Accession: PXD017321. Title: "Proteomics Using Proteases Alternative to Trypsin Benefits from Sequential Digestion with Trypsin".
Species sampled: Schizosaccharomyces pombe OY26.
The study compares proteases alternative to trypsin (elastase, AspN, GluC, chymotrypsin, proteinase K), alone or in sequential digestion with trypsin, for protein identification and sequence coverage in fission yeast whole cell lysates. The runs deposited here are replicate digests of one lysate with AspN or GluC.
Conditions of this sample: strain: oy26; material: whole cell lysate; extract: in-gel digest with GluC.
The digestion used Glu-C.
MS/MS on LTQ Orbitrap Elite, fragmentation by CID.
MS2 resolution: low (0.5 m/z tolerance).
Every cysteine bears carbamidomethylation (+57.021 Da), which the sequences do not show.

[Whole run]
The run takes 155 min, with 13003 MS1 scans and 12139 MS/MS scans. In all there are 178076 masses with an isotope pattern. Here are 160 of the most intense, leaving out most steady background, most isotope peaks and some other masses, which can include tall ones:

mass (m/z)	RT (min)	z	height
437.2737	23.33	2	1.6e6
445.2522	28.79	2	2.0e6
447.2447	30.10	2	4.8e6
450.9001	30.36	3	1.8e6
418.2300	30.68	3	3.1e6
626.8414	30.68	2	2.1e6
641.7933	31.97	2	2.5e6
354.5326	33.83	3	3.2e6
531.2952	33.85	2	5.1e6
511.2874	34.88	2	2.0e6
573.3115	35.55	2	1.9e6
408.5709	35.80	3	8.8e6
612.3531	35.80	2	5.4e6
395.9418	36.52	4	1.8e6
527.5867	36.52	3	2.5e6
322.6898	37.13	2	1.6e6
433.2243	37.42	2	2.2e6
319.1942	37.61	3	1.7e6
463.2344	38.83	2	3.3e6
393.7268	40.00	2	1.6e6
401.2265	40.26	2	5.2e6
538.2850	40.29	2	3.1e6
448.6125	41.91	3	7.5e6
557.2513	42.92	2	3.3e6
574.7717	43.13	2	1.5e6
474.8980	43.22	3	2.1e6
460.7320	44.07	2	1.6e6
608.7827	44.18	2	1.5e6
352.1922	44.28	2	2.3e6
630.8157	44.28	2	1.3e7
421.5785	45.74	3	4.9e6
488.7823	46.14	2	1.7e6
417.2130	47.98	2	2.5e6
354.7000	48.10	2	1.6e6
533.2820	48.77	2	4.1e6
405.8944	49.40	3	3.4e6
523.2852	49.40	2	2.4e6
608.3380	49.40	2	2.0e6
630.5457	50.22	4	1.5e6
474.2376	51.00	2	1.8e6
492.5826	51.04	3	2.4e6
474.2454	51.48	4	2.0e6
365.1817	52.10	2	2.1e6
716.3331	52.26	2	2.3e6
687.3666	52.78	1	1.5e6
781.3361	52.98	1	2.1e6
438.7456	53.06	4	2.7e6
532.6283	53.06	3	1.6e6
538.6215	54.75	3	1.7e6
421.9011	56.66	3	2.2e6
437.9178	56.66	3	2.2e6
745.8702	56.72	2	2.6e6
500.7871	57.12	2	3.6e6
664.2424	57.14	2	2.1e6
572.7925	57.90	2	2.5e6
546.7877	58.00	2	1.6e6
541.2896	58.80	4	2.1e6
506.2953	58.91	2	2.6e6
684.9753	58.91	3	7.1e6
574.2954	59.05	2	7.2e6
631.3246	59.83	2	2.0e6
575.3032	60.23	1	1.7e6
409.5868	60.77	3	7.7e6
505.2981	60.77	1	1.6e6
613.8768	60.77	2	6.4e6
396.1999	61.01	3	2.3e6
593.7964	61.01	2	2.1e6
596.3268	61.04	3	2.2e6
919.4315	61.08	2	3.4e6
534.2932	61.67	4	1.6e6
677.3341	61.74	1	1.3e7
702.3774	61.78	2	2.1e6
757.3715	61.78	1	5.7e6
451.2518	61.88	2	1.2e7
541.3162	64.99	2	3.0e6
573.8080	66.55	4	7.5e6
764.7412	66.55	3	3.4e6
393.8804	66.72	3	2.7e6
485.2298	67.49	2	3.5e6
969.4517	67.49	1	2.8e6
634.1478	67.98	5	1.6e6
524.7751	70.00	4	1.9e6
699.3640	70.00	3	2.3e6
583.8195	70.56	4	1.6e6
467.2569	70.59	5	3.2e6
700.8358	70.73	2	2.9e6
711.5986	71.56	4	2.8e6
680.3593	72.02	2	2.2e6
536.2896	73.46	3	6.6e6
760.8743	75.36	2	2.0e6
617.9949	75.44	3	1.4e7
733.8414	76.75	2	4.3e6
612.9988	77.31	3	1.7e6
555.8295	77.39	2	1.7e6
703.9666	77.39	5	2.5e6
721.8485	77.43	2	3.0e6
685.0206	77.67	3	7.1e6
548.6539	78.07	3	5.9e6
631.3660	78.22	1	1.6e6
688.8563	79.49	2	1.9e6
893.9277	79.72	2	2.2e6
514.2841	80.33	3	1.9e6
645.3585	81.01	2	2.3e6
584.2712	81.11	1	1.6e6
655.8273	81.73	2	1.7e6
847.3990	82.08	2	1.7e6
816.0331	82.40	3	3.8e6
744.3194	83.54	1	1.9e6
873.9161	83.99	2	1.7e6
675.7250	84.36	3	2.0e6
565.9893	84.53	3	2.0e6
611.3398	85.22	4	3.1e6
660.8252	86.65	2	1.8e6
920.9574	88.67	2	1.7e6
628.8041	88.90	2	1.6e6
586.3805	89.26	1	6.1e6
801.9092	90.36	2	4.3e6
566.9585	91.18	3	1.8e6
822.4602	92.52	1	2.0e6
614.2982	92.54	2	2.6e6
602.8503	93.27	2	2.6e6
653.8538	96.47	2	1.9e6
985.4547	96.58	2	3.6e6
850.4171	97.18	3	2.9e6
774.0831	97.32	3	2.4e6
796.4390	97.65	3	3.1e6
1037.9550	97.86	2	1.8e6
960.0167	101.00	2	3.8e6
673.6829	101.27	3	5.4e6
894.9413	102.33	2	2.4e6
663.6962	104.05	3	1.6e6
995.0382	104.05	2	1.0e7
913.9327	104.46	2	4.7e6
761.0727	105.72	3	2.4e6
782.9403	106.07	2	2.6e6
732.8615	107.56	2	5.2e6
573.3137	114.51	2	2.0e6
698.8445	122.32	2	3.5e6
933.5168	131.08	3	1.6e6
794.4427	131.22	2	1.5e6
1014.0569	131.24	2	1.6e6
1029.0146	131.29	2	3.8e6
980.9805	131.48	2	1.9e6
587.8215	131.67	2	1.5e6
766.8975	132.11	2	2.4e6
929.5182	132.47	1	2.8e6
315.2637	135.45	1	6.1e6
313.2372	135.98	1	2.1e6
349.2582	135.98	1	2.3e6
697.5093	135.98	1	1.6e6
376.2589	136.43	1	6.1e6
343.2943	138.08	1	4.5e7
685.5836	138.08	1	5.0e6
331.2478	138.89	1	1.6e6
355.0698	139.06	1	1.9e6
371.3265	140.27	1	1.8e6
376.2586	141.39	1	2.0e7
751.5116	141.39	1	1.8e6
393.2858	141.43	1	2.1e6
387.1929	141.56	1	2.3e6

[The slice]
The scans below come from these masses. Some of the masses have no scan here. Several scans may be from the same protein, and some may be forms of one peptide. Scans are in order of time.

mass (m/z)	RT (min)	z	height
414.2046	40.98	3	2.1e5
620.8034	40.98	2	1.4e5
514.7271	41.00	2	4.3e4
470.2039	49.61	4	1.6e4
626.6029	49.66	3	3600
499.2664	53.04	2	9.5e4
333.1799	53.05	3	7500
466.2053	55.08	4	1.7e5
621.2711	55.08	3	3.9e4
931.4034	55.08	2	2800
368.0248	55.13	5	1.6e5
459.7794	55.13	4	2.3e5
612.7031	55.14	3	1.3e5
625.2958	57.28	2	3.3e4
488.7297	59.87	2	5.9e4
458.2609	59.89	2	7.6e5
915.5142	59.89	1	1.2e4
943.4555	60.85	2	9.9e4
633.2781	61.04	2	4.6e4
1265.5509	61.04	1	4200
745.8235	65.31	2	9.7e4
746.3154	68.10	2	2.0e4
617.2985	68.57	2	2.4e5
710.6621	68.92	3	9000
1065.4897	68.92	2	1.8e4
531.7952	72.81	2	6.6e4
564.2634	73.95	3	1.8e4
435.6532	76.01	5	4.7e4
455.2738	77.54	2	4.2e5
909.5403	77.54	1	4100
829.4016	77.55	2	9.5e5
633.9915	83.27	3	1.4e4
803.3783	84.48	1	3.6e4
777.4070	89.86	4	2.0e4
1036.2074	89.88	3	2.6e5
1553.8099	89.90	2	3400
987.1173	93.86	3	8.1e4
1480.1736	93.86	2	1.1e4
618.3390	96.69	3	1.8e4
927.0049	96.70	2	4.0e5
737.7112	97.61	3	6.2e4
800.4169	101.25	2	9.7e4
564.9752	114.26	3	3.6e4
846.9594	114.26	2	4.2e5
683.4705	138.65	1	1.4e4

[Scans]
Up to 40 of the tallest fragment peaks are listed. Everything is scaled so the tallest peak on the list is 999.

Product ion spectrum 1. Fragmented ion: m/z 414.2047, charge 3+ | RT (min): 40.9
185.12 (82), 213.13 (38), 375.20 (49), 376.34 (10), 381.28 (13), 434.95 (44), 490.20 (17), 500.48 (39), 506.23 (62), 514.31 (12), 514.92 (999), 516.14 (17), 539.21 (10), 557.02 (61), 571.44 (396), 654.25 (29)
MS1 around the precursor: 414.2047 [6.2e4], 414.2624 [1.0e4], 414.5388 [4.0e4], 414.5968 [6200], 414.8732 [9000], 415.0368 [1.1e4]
Candidates:
#1 VLCYSKDARE, 99%
Protein: Fatty acid synthase subunit alpha (fas2, Q10289)
Peak labels:
- 185.12: a2
- 213.13: b2
- 375.20: y3
- 376.34: y3+i
- 434.95: y7^2
- 514.92: y8^2
- 571.44: y9^2

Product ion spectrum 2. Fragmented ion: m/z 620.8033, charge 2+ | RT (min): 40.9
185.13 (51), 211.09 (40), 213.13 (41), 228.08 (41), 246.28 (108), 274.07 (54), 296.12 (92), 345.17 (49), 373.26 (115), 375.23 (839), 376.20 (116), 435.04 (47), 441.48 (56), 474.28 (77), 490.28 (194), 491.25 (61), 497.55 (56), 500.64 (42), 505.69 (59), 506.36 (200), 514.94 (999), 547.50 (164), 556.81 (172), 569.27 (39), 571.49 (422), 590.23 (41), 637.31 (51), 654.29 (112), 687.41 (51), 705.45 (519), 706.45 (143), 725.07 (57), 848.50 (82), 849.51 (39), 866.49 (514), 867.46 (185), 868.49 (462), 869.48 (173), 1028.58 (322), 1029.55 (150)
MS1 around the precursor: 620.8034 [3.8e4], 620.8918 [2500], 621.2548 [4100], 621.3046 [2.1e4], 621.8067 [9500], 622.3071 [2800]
Same neutral mass as scan 1, in a different charge state and at about the same time. The peaks in common include scan 1's b2, y3, y7^2, y8^2 and y9^2.
Candidates:
#1 VLCYSKDARE, 99%
Protein: Fatty acid synthase subunit alpha (fas2, Q10289)
Peak labels:
- 185.13: a2
- 213.13: b2
- 345.17: a3
- 373.26: b3
- 375.23: y3
- 376.20: y3+i
- 435.04: y7^2
- 490.28: y4
- 491.25: y4+i
- 514.94: y8^2
- 547.50: b9^2
- 571.49: y9^2
- 687.41: y6-H2O
- 705.45: y6
- 706.45: y6+i
- 848.50: b7-H2O
- 866.49: b7
- 867.46: b7+i
- 868.49: y7
- 869.48: y7+i
- 1028.58: y8
- 1029.55: y8+i

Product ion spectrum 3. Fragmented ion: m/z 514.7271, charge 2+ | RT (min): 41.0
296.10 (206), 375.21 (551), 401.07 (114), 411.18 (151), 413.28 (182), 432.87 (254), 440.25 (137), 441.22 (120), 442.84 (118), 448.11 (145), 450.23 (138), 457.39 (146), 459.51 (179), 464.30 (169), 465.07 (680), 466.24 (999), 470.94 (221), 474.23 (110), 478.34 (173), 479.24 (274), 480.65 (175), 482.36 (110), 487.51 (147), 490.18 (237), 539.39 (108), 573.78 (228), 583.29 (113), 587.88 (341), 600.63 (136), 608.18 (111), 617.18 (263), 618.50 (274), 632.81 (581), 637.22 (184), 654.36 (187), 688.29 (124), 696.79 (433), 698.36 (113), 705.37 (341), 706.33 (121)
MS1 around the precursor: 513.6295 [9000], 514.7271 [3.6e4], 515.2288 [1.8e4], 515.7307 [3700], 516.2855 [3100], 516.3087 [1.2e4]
Against scan 2, this peptide measures about 212.15 Da lighter. The two peak together, so the shorter may have broken off the longer in the ion source. Recurring here: scan 2's y3, y4 and y6. Shifted by that mass: that scan's b7 to 654.36 (b5 here).
Candidates:
#1 CYSKDARE, 99%
Protein: Fatty acid synthase subunit alpha (fas2, Q10289)
Peak labels:
- 296.10: a2
- 375.21: y3
- 411.18: b3
- 490.18: y4
- 637.22: b5-NH3
- 654.36: b5
- 705.37: y6
- 706.33: y6+i

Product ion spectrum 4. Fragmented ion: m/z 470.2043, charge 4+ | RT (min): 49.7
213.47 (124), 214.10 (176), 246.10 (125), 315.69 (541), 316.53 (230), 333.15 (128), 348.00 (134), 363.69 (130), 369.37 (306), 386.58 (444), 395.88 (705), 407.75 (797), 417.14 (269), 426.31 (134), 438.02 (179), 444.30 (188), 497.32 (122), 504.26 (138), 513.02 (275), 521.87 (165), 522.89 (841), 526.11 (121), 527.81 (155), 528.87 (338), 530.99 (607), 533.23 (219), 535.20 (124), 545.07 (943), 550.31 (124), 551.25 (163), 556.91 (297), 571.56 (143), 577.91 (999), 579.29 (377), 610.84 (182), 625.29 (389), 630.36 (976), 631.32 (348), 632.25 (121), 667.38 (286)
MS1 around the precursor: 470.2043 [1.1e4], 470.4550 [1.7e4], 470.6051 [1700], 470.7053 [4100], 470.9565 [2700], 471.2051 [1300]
Candidates:
#1 FM[Oxidation]QYHIDHCPAEKGE, 98%
Protein: Fatty acid synthase subunit alpha (fas2, Q10289)
Peak labels:
- 315.69: y6^2
- 333.15: y3
- 395.88: y7^2
- 444.30: y4-H2O
- 521.87: y9^2
- 528.87: y13^3
- 533.23: y5
- 545.07: b8^2
- 630.36: y6
- 631.32: y6+i

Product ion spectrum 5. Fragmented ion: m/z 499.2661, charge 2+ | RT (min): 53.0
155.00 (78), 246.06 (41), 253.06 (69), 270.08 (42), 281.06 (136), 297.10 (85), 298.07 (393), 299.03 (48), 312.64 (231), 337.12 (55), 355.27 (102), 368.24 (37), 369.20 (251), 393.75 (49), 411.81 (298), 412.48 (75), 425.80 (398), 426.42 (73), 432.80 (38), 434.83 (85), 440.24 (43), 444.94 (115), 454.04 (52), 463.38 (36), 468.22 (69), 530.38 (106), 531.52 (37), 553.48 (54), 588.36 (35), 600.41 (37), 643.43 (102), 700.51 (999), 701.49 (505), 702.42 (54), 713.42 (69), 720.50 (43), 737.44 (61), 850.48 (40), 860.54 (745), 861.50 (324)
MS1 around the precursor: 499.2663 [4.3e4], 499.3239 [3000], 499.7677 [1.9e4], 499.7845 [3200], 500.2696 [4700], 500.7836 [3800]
Candidates:
#1 HCGIRIIE, 99%
Protein: Fatty acid synthase subunit alpha (fas2, Q10289)
Peak labels:
- 270.08: a2
- 298.07: b2
- 312.64: b5^2
- 337.12: b3-H2O
- 355.27: b3
- 369.20: b6^2
- 425.80: b7^2
- 440.24: a4
- 468.22: b4
- 530.38: y4
- 531.52: y4+i
- 643.43: y5
- 700.51: y6
- 701.49: y6+i
- 720.50: b6-NH3
- 737.44: b6
- 850.48: b7
- 860.54: y7
- 861.50: y7+i

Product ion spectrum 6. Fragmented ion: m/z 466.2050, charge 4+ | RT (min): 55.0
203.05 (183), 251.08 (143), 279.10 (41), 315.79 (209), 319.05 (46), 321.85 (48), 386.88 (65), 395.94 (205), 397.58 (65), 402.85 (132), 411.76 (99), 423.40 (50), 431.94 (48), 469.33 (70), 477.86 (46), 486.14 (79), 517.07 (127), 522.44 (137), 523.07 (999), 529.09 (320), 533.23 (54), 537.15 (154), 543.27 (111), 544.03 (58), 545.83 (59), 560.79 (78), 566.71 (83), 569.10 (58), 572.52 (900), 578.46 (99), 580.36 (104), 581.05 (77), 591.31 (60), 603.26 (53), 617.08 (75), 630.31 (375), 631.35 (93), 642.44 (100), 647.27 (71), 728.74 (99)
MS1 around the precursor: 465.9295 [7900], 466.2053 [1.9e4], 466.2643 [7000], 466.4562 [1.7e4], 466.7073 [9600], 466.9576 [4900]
Against scan 4, the neutral mass is about 16.00 Da lighter. Recurring here: scan 4's y5, y6, y6^2 and y7^2. Shifted by that mass, divided by the ion's charge: that scan's b8^2 to 537.15.
Candidates:
#1 FMQYHIDHCPAEKGE, 99%
Protein: Fatty acid synthase subunit alpha (fas2, Q10289)
Peak labels:
- 251.08: a2
- 279.10: b2
- 315.79: y6^2
- 395.94: y7^2
- 411.76: b9^3
- 533.23: y5
- 537.15: b8^2
- 572.52: y14^3 or b14^3
- 578.46: y10^2
- 630.31: y6
- 631.35: y6+i
- 728.74: y12^2

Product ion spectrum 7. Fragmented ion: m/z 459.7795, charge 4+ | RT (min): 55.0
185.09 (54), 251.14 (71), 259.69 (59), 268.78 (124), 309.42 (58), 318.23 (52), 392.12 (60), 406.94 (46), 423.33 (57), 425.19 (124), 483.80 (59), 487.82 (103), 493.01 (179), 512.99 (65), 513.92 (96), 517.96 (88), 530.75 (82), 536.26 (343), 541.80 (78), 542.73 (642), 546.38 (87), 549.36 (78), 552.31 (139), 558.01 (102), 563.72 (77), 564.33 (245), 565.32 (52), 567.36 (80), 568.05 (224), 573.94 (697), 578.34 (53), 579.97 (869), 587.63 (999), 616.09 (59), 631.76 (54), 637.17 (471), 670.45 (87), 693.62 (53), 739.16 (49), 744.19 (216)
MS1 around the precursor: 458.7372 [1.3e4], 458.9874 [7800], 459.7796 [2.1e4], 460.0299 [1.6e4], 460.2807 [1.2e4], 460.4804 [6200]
Candidates:
#1 VLHTLVAQKLKKSIEE, 99%
Protein: Fatty acid synthase subunit alpha (fas2, Q10289)
Peak labels:
- 185.09: a2
- 425.19: y11^3
- 487.82: y8^2
- 546.38: b5-H2O
- 552.31: b10^2 or y9^2
- 564.33: b5
- 565.32: b5+i
- 579.97: y15^3
- 587.63: y10^2
- 637.17: y11^2
- 693.62: y12^2
- 744.19: y13^2

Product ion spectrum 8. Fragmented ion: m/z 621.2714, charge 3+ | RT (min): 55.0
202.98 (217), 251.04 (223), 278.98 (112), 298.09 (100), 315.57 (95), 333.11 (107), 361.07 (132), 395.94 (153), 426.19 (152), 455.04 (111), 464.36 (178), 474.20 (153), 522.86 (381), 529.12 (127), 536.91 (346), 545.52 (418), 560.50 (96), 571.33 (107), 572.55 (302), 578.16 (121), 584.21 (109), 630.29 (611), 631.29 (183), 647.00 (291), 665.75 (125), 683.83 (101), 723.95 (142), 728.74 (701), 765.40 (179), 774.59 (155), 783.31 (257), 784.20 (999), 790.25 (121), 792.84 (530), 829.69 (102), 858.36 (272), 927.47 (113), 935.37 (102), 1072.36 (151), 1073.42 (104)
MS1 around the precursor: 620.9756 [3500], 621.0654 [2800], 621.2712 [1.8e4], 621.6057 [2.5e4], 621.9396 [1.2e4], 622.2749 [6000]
Same neutral mass as scan 6, in a different charge state and at about the same time. Shared peaks include scan 6's b2, b8^2, y6, y7^2, y10^2 and y12^2.
Candidates:
#1 FMQYHIDHCPAEKGE, 99%
Protein: Fatty acid synthase subunit alpha (fas2, Q10289)
Peak labels:
- 251.04: a2
- 278.98: b2
- 333.11: y3
- 395.94: y7^2
- 464.36: y8^2
- 536.91: b8^2
- 572.55: y14^3 or b14^3
- 578.16: y10^2
- 630.29: y6
- 631.29: y6+i
- 647.00: y11^2
- 665.75: b10^2
- 728.74: y12^2
- 765.40: b12^2
- 790.25: y7
- 792.84: y13^2
- 829.69: b13^2
- 858.36: y14^2 or b14^2
- 927.47: y8
- 935.37: b7
- 1072.36: b8
- 1073.42: b8+i

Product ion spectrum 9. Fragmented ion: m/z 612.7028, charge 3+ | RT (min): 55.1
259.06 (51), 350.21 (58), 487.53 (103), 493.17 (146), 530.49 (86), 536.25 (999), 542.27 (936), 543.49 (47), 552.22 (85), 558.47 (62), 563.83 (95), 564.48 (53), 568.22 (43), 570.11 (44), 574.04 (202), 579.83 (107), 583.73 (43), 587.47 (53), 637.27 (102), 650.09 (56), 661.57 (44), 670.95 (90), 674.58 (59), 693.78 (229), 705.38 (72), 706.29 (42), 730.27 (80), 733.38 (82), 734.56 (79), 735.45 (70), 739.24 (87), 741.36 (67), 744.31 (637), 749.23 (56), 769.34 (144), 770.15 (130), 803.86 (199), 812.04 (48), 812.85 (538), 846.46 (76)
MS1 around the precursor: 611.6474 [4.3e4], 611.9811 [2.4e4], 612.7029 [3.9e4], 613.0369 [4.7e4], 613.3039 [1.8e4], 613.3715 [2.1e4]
Same neutral mass as scan 7, at another charge and at about the same time. The peaks in common include scan 7's b5, y11^2, y12^2, y13^2 and y15^3.
Candidates:
#1 VLHTLVAQKLKKSIEE, 99%
Protein: Fatty acid synthase subunit alpha (fas2, Q10289)
Peak labels:
- 259.06: y2-H2O
- 350.21: b3
- 536.25: y14-H2O^3 or a5
- 542.27: y14^3
- 552.22: b10^2 or y9^2
- 563.83: b15^3
- 564.48: b5
- 579.83: y15^3
- 637.27: y11^2
- 693.78: y12^2
- 733.38: y6
- 744.31: y13^2
- 812.85: y14^2
- 846.46: y7

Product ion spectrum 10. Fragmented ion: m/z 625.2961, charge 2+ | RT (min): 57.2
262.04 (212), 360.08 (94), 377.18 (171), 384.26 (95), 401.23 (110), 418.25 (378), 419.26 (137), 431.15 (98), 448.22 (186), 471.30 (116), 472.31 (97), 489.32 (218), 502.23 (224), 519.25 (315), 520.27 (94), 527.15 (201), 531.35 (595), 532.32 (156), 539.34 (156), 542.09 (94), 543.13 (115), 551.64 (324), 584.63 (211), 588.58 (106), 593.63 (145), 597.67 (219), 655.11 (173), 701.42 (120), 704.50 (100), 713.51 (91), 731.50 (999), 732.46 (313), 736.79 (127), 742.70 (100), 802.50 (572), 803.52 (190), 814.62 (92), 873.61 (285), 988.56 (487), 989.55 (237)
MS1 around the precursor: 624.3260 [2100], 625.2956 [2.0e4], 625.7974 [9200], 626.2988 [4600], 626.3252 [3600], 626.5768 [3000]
Candidates:
#1 NM[Oxidation]DAALSINRE, 99%
Protein: Fatty acid synthase subunit alpha (fas2, Q10289)
Peak labels:
- 262.04: b2
- 360.08: b3-NH3
- 377.18: b3
- 401.23: y3-NH3
- 418.25: y3
- 419.26: y3+i
- 431.15: b4-NH3
- 448.22: b4
- 502.23: b5-NH3
- 519.25: b5
- 520.27: b5+i
- 531.35: y4
- 532.32: y4+i
- 701.42: b7-H2O
- 731.50: y6
- 732.46: y6+i
- 802.50: y7
- 803.52: y7+i
- 873.61: y8
- 988.56: y9
- 989.55: y9+i

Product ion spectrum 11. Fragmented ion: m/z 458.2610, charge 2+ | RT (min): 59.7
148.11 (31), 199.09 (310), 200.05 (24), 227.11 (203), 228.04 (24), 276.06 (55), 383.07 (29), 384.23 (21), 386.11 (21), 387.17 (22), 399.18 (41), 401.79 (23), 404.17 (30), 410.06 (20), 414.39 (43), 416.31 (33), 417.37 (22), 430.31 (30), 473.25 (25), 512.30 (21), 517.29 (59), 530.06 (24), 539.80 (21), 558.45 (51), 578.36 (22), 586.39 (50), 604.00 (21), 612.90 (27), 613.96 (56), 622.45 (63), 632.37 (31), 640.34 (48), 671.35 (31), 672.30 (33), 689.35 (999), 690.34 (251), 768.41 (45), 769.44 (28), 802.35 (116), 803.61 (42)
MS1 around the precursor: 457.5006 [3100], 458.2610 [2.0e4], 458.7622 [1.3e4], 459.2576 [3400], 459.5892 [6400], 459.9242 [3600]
Candidates:
#1 ILGDLQKE, 99%
Protein: Fatty acid synthase subunit alpha (fas2, Q10289)
Peak labels:
- 148.11: y1
- 199.09: a2
- 227.11: b2
- 276.06: y2
- 386.11: y3-H2O
- 387.17: y3-NH3
- 399.18: b4
- 404.17: y3
- 512.30: b5
- 517.29: y4
- 632.37: y5
- 640.34: b6
- 671.35: y6-H2O
- 672.30: y6-NH3
- 689.35: y6
- 690.34: y6+i
- 768.41: b7
- 769.44: b7+i
- 802.35: y7

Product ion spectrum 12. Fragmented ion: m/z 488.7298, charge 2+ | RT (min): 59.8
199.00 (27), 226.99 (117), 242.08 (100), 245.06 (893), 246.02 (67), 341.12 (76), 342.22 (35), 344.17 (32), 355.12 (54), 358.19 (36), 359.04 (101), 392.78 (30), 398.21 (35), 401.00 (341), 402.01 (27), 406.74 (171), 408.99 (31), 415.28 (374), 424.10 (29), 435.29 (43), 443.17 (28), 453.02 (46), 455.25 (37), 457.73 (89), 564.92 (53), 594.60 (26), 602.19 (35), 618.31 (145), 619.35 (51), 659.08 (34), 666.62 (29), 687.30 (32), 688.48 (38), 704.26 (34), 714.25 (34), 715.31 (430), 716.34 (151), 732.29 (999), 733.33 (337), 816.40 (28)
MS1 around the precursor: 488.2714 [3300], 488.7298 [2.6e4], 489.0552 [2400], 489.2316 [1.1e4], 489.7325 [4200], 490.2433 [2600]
Candidates:
#1 LFHGYNPE, 99%
Protein: Fatty acid synthase subunit alpha (fas2, Q10289)
Peak labels:
- 245.06: y2
- 341.12: y3-H2O
- 359.04: y3
- 398.21: b3
- 415.28: b7^2
- 455.25: b4
- 618.31: b5
- 619.35: b5+i
- 714.25: b6-H2O
- 715.31: b6-NH3
- 716.34: y6
- 732.29: b6
- 733.33: b6+i

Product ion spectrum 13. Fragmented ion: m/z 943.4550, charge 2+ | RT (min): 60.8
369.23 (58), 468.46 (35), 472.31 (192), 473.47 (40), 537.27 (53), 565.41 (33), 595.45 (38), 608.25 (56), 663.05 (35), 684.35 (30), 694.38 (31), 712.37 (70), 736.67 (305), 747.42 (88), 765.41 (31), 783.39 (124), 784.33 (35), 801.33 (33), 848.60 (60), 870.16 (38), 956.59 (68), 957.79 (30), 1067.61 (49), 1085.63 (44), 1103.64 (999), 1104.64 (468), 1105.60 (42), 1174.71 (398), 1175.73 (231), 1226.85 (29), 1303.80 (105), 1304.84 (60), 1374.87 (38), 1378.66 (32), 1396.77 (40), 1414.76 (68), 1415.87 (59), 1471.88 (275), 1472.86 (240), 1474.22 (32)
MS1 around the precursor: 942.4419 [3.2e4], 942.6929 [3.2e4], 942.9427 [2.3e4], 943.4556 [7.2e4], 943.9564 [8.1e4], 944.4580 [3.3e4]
Candidates:
#1 VADEPAEAPASTSSTPKVE, 99%
Protein: Fatty acid synthase subunit alpha (fas2, Q10289)
Peak labels:
- 468.46: y9^2
- 472.31: y4
- 473.47: y4+i
- 565.41: b6-H2O
- 684.35: a7
- 694.38: b7-H2O
- 712.37: b7
- 736.67: y15^2
- 747.42: y7
- 765.41: b8-H2O
- 783.39: b8
- 784.33: b8+i
- 848.60: y8
- 1085.63: y11-H2O
- 1103.64: y11
- 1104.64: y11+i
- 1174.71: y12
- 1175.73: y12+i
- 1226.85: b13
- 1303.80: y13
- 1304.84: y13+i
- 1374.87: y14
- 1396.77: b15-H2O
- 1414.76: b15
- 1415.87: b15+i
- 1471.88: y15
- 1472.86: y15+i

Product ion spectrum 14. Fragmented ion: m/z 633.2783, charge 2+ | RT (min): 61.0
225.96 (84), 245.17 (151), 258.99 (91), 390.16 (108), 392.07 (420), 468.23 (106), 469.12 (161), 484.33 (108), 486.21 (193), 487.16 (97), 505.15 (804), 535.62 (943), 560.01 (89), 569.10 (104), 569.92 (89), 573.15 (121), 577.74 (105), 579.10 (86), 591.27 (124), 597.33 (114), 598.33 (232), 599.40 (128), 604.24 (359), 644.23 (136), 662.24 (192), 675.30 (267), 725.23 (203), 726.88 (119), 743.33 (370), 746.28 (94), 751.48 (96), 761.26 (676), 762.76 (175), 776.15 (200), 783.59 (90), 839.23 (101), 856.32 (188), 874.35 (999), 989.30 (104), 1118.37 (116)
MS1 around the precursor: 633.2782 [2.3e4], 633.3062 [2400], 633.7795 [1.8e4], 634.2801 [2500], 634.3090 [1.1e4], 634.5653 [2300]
Candidates:
#1 GGSSSGSAAVIDEE, 99%
Protein: Fatty acid synthase subunit alpha (fas2, Q10289)
Peak labels:
- 258.99: y2-H2O
- 392.07: y3
- 505.15: y4
- 573.15: b8-H2O
- 591.27: b8
- 604.24: y5
- 644.23: b9-H2O
- 662.24: b9
- 675.30: y6
- 743.33: b10-H2O
- 746.28: y7
- 761.26: b10
- 856.32: b11-H2O
- 874.35: b11
- 989.30: b12
- 1118.37: b13

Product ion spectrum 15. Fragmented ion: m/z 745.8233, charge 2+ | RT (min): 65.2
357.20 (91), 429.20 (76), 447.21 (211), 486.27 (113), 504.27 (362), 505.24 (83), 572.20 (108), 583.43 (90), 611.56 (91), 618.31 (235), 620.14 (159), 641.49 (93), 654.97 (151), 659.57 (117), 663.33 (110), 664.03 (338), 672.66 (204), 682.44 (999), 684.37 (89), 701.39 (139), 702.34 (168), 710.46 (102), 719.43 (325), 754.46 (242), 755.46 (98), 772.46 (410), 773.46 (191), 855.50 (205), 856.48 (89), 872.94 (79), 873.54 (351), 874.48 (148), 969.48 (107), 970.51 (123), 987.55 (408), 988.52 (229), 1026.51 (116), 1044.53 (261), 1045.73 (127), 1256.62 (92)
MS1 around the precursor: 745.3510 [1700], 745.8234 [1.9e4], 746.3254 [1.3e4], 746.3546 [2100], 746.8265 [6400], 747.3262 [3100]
Candidates:
#1 TAFDHSITNGPDSE, 99%
Protein: Fatty acid synthase subunit alpha (fas2, Q10289)
Peak labels:
- 429.20: y4-H2O
- 447.21: y4
- 486.27: y5-H2O
- 504.27: y5
- 505.24: y5+i
- 572.20: b5
- 618.31: y6
- 641.49: b6-H2O
- 701.39: y7-H2O
- 702.34: y7-NH3
- 719.43: y7
- 754.46: b7-H2O
- 755.46: b7-H2O+i
- 772.46: b7
- 773.46: b7+i
- 855.50: b8-H2O
- 856.48: b8-H2O+i
- 873.54: b8
- 874.48: b8+i
- 969.48: b9-H2O
- 970.51: b9-NH3
- 987.55: b9
- 988.52: b9+i
- 1026.51: b10-H2O
- 1044.53: b10
- 1256.62: b12

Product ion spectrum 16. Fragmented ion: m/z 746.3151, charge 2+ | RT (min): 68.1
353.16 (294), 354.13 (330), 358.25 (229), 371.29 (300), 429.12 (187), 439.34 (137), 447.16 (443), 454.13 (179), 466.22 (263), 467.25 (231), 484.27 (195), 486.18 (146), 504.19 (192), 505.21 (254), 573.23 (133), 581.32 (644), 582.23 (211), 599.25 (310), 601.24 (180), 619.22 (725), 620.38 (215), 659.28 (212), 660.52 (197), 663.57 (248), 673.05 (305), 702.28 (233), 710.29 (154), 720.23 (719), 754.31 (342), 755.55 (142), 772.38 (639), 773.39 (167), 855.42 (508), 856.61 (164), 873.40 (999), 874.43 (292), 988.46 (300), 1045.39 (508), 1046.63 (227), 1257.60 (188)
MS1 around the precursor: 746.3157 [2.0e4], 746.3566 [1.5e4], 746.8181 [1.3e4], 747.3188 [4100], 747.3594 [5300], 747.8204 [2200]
Compared with scan 15, this peptide measures about 0.98 Da heavier. The peaks in common include scan 15's b7, b8, y4 and y5.
Candidates:
#1 TAFDHSITN[Deamidated]GPDSE, 99%
Protein: Fatty acid synthase subunit alpha (fas2, Q10289)
Peak labels:
- 429.12: y4-H2O
- 447.16: y4
- 486.18: y5-H2O
- 504.19: y5
- 601.24: y6-H2O
- 619.22: y6
- 620.38: y6+i
- 659.28: b6
- 673.05: b13^2
- 702.28: y7-H2O
- 720.23: y7
- 754.31: b7-H2O
- 772.38: b7
- 773.39: b7+i
- 855.42: b8-H2O
- 856.61: b8-H2O+i
- 873.40: b8
- 874.43: b8+i
- 988.46: b9
- 1045.39: b10
- 1257.60: b12

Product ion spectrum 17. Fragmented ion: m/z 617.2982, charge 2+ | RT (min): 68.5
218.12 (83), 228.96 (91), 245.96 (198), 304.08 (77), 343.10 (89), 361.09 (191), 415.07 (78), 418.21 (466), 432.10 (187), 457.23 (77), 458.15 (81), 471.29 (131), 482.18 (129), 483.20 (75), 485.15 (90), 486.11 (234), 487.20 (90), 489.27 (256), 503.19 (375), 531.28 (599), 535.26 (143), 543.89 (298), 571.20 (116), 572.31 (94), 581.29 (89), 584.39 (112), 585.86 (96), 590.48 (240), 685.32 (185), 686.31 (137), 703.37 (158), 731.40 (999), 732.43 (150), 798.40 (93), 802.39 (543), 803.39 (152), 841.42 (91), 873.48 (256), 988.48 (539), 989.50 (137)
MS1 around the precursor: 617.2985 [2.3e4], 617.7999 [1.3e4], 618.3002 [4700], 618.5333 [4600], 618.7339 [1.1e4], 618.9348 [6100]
Against scan 10, the neutral mass is about 16.00 Da lighter. Recurring here: that scan's y3, y4, y6, y7, y8 and y9. Moved by the same mass: scan 10's b2 to 245.96, b3 to 361.09, b4 to 432.10, b5 to 503.19.
Candidates:
#1 NMDAALSINRE, 98%
Protein: Fatty acid synthase subunit alpha (fas2, Q10289)
Peak labels:
- 218.12: a2
- 245.96: b2
- 304.08: y2
- 343.10: b3-H2O
- 361.09: b3
- 415.07: b4-NH3
- 418.21: y3
- 432.10: b4
- 485.15: b5-H2O
- 503.19: b5
- 531.28: y4
- 543.89: b10^2
- 685.32: b7-H2O
- 703.37: b7
- 731.40: y6
- 732.43: y6+i
- 798.40: b8-H2O
- 802.39: y7
- 803.39: y7+i
- 873.48: y8
- 988.48: y9
- 989.50: y9+i

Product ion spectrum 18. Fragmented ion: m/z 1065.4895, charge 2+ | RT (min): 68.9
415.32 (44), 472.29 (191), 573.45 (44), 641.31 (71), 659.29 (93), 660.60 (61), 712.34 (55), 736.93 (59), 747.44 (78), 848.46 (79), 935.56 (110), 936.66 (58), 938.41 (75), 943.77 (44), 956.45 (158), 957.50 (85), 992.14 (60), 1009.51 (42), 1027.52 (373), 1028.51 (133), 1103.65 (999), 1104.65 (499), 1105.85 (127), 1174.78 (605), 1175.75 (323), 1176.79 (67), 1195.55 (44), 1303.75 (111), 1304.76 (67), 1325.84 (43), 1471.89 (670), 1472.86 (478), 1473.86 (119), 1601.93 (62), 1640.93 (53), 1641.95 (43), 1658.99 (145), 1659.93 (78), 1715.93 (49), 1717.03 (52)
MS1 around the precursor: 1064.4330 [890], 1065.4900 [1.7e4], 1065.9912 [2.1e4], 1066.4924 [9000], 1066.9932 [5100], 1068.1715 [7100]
Compared with scan 13, this peptide measures about 244.07 Da heavier. Recurring here: scan 13's y4, y7, y8, y11, y12, y13 and y15. Moved by the same mass: that scan's b7 to 956.45 (b9 here), b8 to 1027.52 (b10 here).
Candidates:
#1 DEVADEPAEAPASTSSTPKVE, 99%
Protein: Fatty acid synthase subunit alpha (fas2, Q10289)
Peak labels:
- 415.32: b4
- 472.29: y4
- 573.45: y5
- 641.31: b6-H2O
- 659.29: b6
- 660.60: y6
- 747.44: y7
- 848.46: y8
- 935.56: y9
- 936.66: y9+i
- 938.41: b9-H2O
- 943.77: y19^2
- 956.45: b9
- 957.50: b9+i
- 992.14: b20^2
- 1009.51: b10-H2O
- 1027.52: b10
- 1028.51: b10+i
- 1103.65: y11
- 1104.65: y11+i
- 1174.78: y12
- 1175.75: y12+i
- 1195.55: b12
- 1303.75: y13
- 1304.76: y13+i
- 1471.89: y15
- 1472.86: y15+i
- 1640.93: b17-H2O
- 1641.95: b17-H2O+i
- 1715.93: y17
- 1717.03: y17+i

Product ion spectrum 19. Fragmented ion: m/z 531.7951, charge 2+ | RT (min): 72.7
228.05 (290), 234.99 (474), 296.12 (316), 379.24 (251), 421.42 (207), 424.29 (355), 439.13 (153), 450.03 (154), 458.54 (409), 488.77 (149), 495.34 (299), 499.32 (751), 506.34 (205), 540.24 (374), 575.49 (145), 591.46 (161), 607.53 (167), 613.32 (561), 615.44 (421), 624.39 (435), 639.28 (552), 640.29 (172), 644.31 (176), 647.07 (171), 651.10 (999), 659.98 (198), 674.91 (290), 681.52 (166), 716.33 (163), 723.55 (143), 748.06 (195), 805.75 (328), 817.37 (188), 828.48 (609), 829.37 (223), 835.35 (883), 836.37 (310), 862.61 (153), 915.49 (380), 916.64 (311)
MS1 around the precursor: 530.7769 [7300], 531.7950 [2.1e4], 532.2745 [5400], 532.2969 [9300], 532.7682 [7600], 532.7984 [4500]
Candidates:
#1 KVPVVTGFSE, 99%
Protein: Fatty acid synthase subunit alpha (fas2, Q10289)
Peak labels:
- 228.05: b2
- 234.99: y2
- 424.29: b4
- 439.13: y4
- 495.34: a5
- 506.34: b5-NH3
- 540.24: y5
- 624.39: b6
- 639.28: y6
- 640.29: y6+i
- 681.52: b7
- 817.37: y8-H2O
- 828.48: b8
- 829.37: b8+i
- 835.35: y8
- 836.37: y8+i
- 915.49: b9

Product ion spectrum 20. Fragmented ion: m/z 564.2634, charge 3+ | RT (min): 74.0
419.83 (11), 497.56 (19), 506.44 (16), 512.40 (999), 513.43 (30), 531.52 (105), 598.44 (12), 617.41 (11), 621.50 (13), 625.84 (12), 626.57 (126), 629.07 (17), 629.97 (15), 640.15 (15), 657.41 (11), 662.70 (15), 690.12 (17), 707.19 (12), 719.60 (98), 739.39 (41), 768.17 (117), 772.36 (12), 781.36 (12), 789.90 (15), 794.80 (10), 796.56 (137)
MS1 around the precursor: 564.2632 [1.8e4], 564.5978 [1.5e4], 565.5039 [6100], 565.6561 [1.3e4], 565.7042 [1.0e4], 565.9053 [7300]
Candidates:
#1 VGPWGNSRTRWDME, 99%
Protein: Fatty acid synthase subunit alpha (fas2, Q10289)
Peak labels:
- 512.40: y12^3
- 531.52: y13^3
- 626.57: y10^2
- 719.60: y11^2
- 768.17: y12^2
- 796.56: y13^2

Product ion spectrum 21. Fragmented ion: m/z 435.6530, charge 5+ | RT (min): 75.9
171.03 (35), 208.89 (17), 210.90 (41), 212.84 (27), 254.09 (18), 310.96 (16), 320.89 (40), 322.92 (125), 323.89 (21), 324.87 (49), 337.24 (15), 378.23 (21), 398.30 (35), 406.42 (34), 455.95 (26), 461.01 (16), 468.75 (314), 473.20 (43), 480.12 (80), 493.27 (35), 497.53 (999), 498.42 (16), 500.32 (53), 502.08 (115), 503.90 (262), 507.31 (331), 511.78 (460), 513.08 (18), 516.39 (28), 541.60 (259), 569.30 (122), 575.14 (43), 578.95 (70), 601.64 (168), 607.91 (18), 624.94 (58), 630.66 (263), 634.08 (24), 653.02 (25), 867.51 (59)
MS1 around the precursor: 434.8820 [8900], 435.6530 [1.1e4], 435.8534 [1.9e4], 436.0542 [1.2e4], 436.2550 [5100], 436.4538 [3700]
Candidates:
#1 IGPSPTLAGMAKRTLKLKYE, 80%
#2 anything else, 20%
Protein: Fatty acid synthase subunit alpha (fas2, Q10289), if the peptide is right
Peak labels:
- 171.03: b2
- 480.12: y12^3
- 503.90: y13^3
- 541.60: y14^3
- 575.14: y15^3

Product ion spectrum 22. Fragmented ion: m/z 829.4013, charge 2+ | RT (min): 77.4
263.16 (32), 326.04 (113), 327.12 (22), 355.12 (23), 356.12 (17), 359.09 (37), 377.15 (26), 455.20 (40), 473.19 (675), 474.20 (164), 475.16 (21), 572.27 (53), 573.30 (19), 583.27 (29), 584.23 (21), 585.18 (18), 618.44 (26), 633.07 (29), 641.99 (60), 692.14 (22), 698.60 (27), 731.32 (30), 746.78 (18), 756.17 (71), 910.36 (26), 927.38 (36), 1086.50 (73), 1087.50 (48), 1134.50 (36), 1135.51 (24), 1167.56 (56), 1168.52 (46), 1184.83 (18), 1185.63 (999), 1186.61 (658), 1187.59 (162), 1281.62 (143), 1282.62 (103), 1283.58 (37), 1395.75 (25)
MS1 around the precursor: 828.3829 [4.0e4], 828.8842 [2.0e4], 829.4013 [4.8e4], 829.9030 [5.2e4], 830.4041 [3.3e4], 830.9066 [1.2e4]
Candidates:
#1 FGATPEKPEEVPLDE, 99%
Protein: Fatty acid synthase subunit alpha (fas2, Q10289)
Peak labels:
- 263.16: y2
- 377.15: b4
- 455.20: y4-H2O
- 473.19: y4
- 474.20: b5
- 475.16: b5+i
- 572.27: y5
- 573.30: y5+i
- 731.32: b7
- 927.38: y8
- 1086.50: b10
- 1087.50: b10+i
- 1185.63: b11
- 1186.61: b11+i
- 1281.62: y11
- 1282.62: b12
- 1283.58: b12+i
- 1395.75: b13

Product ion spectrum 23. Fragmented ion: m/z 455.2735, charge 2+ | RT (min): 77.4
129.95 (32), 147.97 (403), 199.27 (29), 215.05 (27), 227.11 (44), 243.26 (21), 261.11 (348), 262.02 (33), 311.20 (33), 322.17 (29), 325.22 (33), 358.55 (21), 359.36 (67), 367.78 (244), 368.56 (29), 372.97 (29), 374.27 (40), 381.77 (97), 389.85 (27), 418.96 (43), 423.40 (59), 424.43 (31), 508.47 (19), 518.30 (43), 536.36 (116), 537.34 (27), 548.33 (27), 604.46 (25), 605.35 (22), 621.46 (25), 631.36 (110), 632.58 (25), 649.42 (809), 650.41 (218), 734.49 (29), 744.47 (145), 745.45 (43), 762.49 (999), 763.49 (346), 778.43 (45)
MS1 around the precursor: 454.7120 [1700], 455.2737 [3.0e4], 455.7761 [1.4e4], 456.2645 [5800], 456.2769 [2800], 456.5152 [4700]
Candidates:
#1 LAHTLLLE, 99%
Protein: Fatty acid synthase subunit alpha (fas2, Q10289)
Peak labels:
- 147.97: y1
- 261.11: y2
- 322.17: b3
- 374.27: y3
- 381.77: b7^2
- 518.30: b5-H2O
- 536.36: b5
- 537.34: b5+i
- 621.46: a6
- 631.36: b6-H2O
- 649.42: b6
- 650.41: b6+i
- 734.49: a7
- 744.47: b7-H2O
- 745.45: b7-H2O+i
- 762.49: b7
- 763.49: b7+i
- 778.43: y7-H2O

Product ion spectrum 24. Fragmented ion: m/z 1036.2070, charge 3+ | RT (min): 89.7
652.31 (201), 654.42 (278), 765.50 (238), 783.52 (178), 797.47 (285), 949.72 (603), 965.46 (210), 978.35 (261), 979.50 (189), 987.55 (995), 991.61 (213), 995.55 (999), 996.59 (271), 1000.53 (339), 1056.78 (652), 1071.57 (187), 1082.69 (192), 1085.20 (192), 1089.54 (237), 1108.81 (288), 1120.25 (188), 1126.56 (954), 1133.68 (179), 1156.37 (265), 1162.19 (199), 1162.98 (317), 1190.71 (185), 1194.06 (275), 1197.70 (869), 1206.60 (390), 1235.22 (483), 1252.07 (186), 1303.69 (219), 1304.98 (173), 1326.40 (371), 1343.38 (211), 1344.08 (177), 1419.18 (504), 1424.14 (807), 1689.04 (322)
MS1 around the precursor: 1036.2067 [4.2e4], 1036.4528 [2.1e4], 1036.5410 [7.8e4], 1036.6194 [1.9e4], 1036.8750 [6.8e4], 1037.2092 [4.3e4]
Candidates:
#1 TAAAAAPAATPAPAPAQTSAPAAALPDEPPKALE, 90%
Protein: Fatty acid synthase subunit alpha (fas2, Q10289)
Peak labels:
- 654.42: y6
- 765.50: y7-H2O
- 783.52: y7
- 797.47: b10
- 965.46: b12
- 987.55: y20^2
- 995.55: y9
- 996.59: y9+i
- 1056.78: b25^2
- 1071.57: y22^2
- 1108.81: y10
- 1133.68: b14
- 1162.98: b27^2
- 1206.60: y25^2
- 1303.69: y13-H2O
- 1424.14: b32^2
- 1689.04: b20

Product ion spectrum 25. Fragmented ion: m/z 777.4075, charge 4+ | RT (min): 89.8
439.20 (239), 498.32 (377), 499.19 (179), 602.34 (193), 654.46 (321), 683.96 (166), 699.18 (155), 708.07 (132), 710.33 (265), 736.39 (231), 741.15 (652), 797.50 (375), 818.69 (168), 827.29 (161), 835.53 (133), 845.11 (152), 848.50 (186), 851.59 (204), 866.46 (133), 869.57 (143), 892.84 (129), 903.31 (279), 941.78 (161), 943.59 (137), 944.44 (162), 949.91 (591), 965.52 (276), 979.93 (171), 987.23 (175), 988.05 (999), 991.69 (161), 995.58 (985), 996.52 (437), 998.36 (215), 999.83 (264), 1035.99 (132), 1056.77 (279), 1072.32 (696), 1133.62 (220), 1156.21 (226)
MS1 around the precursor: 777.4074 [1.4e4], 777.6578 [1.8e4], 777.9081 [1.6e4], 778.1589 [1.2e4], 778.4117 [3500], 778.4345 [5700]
Same neutral mass as scan 24, at another charge and at about the same time. The peaks in common include scan 24's b10, b12, b14, b25^2, y6 and y9.
Candidates:
#1 TAAAAAPAATPAPAPAQTSAPAAALPDEPPKALE, 60%
#2 anything else, 40%
Protein: Fatty acid synthase subunit alpha (fas2, Q10289), if the peptide is right
Peak labels:
- 498.32: y9^2
- 654.46: y6
- 797.50: b10
- 845.11: b20^2
- 965.52: b12
- 995.58: y9
- 996.52: y9+i
- 1056.77: b25^2
- 1133.62: b14

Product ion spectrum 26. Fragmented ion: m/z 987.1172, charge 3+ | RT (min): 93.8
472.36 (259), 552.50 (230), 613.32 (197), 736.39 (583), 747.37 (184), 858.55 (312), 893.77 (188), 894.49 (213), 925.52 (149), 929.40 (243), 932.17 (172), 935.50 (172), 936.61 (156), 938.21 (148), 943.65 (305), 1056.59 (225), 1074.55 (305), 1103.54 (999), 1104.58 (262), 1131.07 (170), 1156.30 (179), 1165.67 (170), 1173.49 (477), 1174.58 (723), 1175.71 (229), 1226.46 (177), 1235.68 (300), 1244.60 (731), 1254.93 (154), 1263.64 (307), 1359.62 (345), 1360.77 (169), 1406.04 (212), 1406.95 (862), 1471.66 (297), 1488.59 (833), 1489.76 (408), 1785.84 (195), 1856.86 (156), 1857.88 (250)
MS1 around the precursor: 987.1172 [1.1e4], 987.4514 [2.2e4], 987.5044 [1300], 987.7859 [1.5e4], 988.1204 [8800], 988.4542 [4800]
Against scan 18, this peptide measures about 829.37 Da heavier. The peaks in common include scan 18's y4, y7, y9, y11, y12, y15 and y19^2. Moved by the same mass, divided by the ion's charge: that scan's b6 to 1488.59 (b12 here), b9 to 1785.84 (b15 here), b10 to 1856.86 (b16 here), b20^2 to 1406.95 (b26^2 here).
Candidates:
#1 IYYNFEDEVADEPAEAPASTSSTPKVE, 90%
Protein: Fatty acid synthase subunit alpha (fas2, Q10289)
Peak labels:
- 472.36: y4
- 552.50: y11^2
- 736.39: y15^2
- 747.37: y7
- 858.55: y17^2
- 893.77: y18^2 or b15^2
- 929.40: b16^2
- 935.50: y9
- 943.65: y19^2
- 1056.59: b19^2 or y21-H2O^2
- 1074.55: b8
- 1103.54: y11
- 1104.58: y11+i
- 1173.49: b9
- 1174.58: y12
- 1175.71: y12+i
- 1226.46: b10-H2O
- 1235.68: b23-H2O^2
- 1244.60: b10 or b23^2
- 1359.62: b11
- 1360.77: b11+i
- 1406.95: b26^2
- 1471.66: y15
- 1488.59: b12
- 1489.76: b12+i
- 1785.84: b15
- 1856.86: b16

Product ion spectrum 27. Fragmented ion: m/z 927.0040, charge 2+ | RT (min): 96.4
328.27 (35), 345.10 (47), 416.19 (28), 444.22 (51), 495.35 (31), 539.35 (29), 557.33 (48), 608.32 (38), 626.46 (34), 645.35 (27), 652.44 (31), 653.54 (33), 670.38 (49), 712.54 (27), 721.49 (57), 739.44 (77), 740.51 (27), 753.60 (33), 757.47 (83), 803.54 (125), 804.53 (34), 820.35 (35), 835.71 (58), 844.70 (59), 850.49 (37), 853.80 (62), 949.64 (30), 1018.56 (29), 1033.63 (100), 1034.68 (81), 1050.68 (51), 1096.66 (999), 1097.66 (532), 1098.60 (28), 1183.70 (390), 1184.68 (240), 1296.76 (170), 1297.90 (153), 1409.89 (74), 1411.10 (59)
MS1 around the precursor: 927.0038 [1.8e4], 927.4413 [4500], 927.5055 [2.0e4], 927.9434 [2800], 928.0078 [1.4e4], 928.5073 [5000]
Candidates:
#1 TQDVILSPPVSAERIVE, 99%
Protein: Fatty acid synthase subunit alpha (fas2, Q10289)
Peak labels:
- 328.27: b3-NH3
- 345.10: b3
- 416.19: a4
- 444.22: b4
- 539.35: b5-H2O
- 557.33: b5
- 645.35: y5
- 652.44: b6-H2O
- 653.54: b6-NH3
- 670.38: b6
- 739.44: b7-H2O
- 757.47: b7
- 803.54: y7
- 804.53: y7+i
- 1033.63: b10-NH3
- 1034.68: b10-NH3+i
- 1050.68: b10
- 1096.66: y10
- 1097.66: y10+i
- 1183.70: y11
- 1184.68: y11+i
- 1296.76: y12
- 1297.90: y12+i
- 1409.89: y13

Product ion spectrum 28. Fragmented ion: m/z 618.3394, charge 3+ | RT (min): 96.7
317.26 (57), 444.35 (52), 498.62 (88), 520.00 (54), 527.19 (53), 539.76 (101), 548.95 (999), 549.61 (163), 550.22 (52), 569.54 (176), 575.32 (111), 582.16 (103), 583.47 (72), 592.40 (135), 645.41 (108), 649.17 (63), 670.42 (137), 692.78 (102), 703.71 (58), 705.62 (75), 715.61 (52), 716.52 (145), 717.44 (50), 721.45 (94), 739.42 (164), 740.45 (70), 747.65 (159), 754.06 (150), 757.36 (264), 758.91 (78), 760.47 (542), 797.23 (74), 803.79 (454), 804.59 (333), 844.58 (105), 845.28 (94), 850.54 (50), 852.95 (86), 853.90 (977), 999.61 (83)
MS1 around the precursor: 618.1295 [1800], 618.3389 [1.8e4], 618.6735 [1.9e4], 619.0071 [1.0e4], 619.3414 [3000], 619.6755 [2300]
Same neutral mass as scan 27, in a different charge state and at about the same time. The peaks in common include scan 27's b4, b6, b7 and y5.
Candidates:
#1 TQDVILSPPVSAERIVE, 99%
Protein: Fatty acid synthase subunit alpha (fas2, Q10289)
Peak labels:
- 317.26: a3
- 444.35: b4
- 548.95: y10^2
- 569.54: b11^2
- 583.47: y11-H2O^2
- 592.40: y11^2
- 645.41: y5
- 649.17: y12^2
- 670.42: b6
- 705.62: y13^2
- 716.52: y6
- 717.44: y6+i
- 739.42: b7-H2O
- 747.65: b14^2
- 757.36: b7
- 803.79: b15^2 or y15-H2O^2
- 844.58: b16-H2O^2
- 853.90: b16^2
- 999.61: y9

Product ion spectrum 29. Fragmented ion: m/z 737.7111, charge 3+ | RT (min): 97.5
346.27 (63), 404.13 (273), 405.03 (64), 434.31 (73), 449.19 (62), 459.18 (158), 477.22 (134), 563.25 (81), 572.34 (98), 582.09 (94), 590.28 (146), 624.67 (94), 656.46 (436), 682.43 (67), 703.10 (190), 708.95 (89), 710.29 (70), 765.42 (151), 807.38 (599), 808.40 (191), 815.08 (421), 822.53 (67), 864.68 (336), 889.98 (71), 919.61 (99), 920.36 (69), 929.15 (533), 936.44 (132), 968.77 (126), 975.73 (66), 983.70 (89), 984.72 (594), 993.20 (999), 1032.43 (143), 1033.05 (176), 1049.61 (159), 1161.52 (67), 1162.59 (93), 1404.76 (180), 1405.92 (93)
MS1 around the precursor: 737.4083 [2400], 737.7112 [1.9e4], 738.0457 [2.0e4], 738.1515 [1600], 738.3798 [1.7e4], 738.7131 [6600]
Candidates:
#1 LLQEVVIDHDLEPFEASKE, 99%
Protein: Fatty acid synthase subunit alpha (fas2, Q10289)
Peak labels:
- 346.27: y3-NH3
- 404.13: y7^2
- 434.31: y4
- 563.25: y5
- 582.09: b10^2
- 682.43: b6
- 703.10: b12^2
- 708.95: y12^2
- 710.29: y6
- 765.42: y13^2
- 807.38: y7
- 808.40: y7+i
- 815.08: y14^2
- 864.68: y15^2
- 929.15: y16^2
- 936.44: y8
- 968.77: b17^2
- 993.20: y17^2
- 1032.43: b18^2 or y9-NH3
- 1049.61: y9 or y18^2
- 1162.59: b10
- 1404.76: b12
- 1405.92: b12+i

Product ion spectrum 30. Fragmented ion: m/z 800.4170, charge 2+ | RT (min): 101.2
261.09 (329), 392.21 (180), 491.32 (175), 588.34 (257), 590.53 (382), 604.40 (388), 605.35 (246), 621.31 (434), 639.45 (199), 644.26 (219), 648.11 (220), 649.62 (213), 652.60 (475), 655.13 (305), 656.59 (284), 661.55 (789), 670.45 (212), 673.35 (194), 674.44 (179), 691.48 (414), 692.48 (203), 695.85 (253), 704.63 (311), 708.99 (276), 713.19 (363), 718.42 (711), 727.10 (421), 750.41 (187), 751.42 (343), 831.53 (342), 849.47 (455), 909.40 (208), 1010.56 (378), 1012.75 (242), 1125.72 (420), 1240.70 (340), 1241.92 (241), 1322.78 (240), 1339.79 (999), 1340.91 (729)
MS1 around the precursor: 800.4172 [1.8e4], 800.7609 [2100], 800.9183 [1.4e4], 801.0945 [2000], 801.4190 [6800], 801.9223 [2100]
Candidates:
#1 FNKSLTGTYLDVLE, 99%
Protein: Fatty acid synthase subunit alpha (fas2, Q10289)
Peak labels:
- 261.09: y2
- 588.34: y5
- 590.53: b5
- 673.35: b6-H2O
- 691.48: b6
- 692.48: b6+i
- 727.10: y13^2 or b13^2
- 751.42: y6
- 831.53: b8-H2O
- 849.47: b8
- 909.40: y8
- 1010.56: y9
- 1012.75: b9
- 1125.72: b10
- 1240.70: b11
- 1322.78: b12-NH3
- 1339.79: b12
- 1340.91: b12+i

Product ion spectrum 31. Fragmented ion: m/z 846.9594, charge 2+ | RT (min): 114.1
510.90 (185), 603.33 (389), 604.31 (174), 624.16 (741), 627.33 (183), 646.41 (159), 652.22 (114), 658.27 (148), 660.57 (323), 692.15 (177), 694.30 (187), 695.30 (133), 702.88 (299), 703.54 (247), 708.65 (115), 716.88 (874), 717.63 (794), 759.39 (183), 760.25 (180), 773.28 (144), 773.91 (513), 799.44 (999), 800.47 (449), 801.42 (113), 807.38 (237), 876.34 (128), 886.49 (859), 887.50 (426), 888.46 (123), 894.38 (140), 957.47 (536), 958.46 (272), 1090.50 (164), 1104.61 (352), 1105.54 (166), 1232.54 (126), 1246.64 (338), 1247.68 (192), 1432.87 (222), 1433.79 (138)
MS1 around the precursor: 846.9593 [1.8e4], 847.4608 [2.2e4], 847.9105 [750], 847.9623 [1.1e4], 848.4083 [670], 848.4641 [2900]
Candidates:
#1 LLAYQFASPVRWIE, 99%
Protein: Fatty acid synthase subunit alpha (fas2, Q10289)
Peak labels:
- 603.33: y4
- 604.31: y4+i
- 624.16: b11^2
- 716.88: b12^2
- 799.44: y6
- 800.47: y6+i
- 807.38: b7
- 876.34: b8-H2O
- 886.49: y7
- 887.50: y7+i
- 894.38: b8
- 957.47: y8
- 958.46: y8+i
- 1090.50: b10
- 1104.61: y9
- 1105.54: y9+i
- 1232.54: y10
- 1246.64: b11
- 1247.68: b11+i
- 1432.87: b12
- 1433.79: b12+i

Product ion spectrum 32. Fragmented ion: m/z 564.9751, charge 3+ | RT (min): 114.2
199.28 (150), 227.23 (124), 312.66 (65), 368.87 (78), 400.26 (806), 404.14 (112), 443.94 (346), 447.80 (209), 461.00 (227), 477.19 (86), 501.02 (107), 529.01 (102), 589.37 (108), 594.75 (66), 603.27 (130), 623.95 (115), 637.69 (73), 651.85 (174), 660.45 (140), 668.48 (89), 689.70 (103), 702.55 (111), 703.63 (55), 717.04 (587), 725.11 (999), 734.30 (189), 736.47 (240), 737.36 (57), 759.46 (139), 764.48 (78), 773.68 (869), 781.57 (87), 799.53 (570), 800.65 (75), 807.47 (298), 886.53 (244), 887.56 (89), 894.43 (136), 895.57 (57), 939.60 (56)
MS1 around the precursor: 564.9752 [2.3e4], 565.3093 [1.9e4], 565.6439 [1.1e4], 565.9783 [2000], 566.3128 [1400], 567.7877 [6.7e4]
Same neutral mass as scan 31, in a different charge state and at about the same time. Shared peaks include that scan's b7, b8, b11^2, b12^2, y4, y6 and y7.
Candidates:
#1 LLAYQFASPVRWIE, 99%
Protein: Fatty acid synthase subunit alpha (fas2, Q10289)
Peak labels:
- 199.28: a2
- 227.23: b2
- 368.87: b6^2
- 400.26: y6^2
- 404.14: b7^2
- 443.94: y7^2
- 447.80: b8^2
- 589.37: b5
- 603.27: y4
- 623.95: b11^2
- 702.55: y5
- 703.63: y5+i
- 717.04: b12^2
- 725.11: y12-H2O^2
- 734.30: y12^2
- 736.47: b6
- 737.36: b6+i
- 764.48: b13-H2O^2
- 773.68: b13^2
- 781.57: y13-H2O^2 or y6-H2O
- 799.53: y6
- 800.65: y6+i
- 807.47: b7
- 886.53: y7
- 887.56: y7+i
- 894.43: b8
- 895.57: b8+i
- 939.60: y8-H2O

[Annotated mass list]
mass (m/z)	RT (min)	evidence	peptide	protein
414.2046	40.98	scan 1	VLCYSKDARE	fas2
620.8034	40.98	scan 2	VLCYSKDARE	fas2
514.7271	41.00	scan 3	CYSKDARE	fas2
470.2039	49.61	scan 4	FM[Oxidation]QYHIDHCPAEKGE	fas2
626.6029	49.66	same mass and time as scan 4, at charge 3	FM[Oxidation]QYHIDHCPAEKGE	fas2
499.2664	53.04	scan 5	HCGIRIIE	fas2
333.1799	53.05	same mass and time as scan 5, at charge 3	HCGIRIIE	fas2
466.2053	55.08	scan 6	FMQYHIDHCPAEKGE	fas2
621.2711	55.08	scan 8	FMQYHIDHCPAEKGE	fas2
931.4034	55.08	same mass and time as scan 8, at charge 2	FMQYHIDHCPAEKGE	fas2
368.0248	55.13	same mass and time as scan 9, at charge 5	VLHTLVAQKLKKSIEE	fas2
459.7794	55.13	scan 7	VLHTLVAQKLKKSIEE	fas2
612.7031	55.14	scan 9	VLHTLVAQKLKKSIEE	fas2
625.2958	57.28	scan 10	NM[Oxidation]DAALSINRE	fas2
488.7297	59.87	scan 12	LFHGYNPE	fas2
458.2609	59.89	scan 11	ILGDLQKE	fas2
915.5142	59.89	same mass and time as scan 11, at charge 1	ILGDLQKE	fas2
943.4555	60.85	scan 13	VADEPAEAPASTSSTPKVE	fas2
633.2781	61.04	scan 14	GGSSSGSAAVIDEE	fas2
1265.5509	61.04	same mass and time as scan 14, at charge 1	GGSSSGSAAVIDEE	fas2
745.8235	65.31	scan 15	TAFDHSITNGPDSE	fas2
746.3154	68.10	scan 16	TAFDHSITN[Deamidated]GPDSE	fas2
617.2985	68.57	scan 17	NMDAALSINRE	fas2
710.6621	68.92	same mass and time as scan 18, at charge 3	DEVADEPAEAPASTSSTPKVE	fas2
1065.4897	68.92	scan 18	DEVADEPAEAPASTSSTPKVE	fas2
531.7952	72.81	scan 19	KVPVVTGFSE	fas2
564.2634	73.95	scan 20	VGPWGNSRTRWDME	fas2
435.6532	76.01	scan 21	IGPSPTLAGMAKRTLKLKYE (uncertain)	fas2, if the peptide is right
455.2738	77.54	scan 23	LAHTLLLE	fas2
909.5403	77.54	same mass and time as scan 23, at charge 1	LAHTLLLE	fas2
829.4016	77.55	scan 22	FGATPEKPEEVPLDE	fas2
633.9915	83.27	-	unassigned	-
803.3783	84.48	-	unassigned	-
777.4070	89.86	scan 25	TAAAAAPAATPAPAPAQTSAPAAALPDEPPKALE (uncertain)	fas2, if the peptide is right
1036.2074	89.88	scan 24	TAAAAAPAATPAPAPAQTSAPAAALPDEPPKALE	fas2
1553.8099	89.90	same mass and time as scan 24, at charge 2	TAAAAAPAATPAPAPAQTSAPAAALPDEPPKALE	fas2
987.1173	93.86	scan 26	IYYNFEDEVADEPAEAPASTSSTPKVE	fas2
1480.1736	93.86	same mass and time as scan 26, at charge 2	IYYNFEDEVADEPAEAPASTSSTPKVE	fas2
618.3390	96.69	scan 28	TQDVILSPPVSAERIVE	fas2
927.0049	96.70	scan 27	TQDVILSPPVSAERIVE	fas2
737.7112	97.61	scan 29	LLQEVVIDHDLEPFEASKE	fas2
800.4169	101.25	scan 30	FNKSLTGTYLDVLE	fas2
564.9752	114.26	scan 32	LLAYQFASPVRWIE	fas2
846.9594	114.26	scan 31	LLAYQFASPVRWIE	fas2
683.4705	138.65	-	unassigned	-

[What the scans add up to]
- Scans 1, 2, 3, 4, 5, 6, 7, 8, 9, 10, 11, 12, 13, 14, 15, 16, 17, 18, 19, 20, 22, 23, 24, 26, 27, 28, 29, 30, 31 and 32: 22 peptides of Fatty acid synthase subunit alpha (fas2, Q10289). These scans cover residues 9-47, 68-165, 186-208, 309-322, 446-460, 611-624, 919-932, 973-996, 1057-1064, 1067-1074 and 1078-1096 of its 1842 residues. Scans 21 and 25 may belong here too.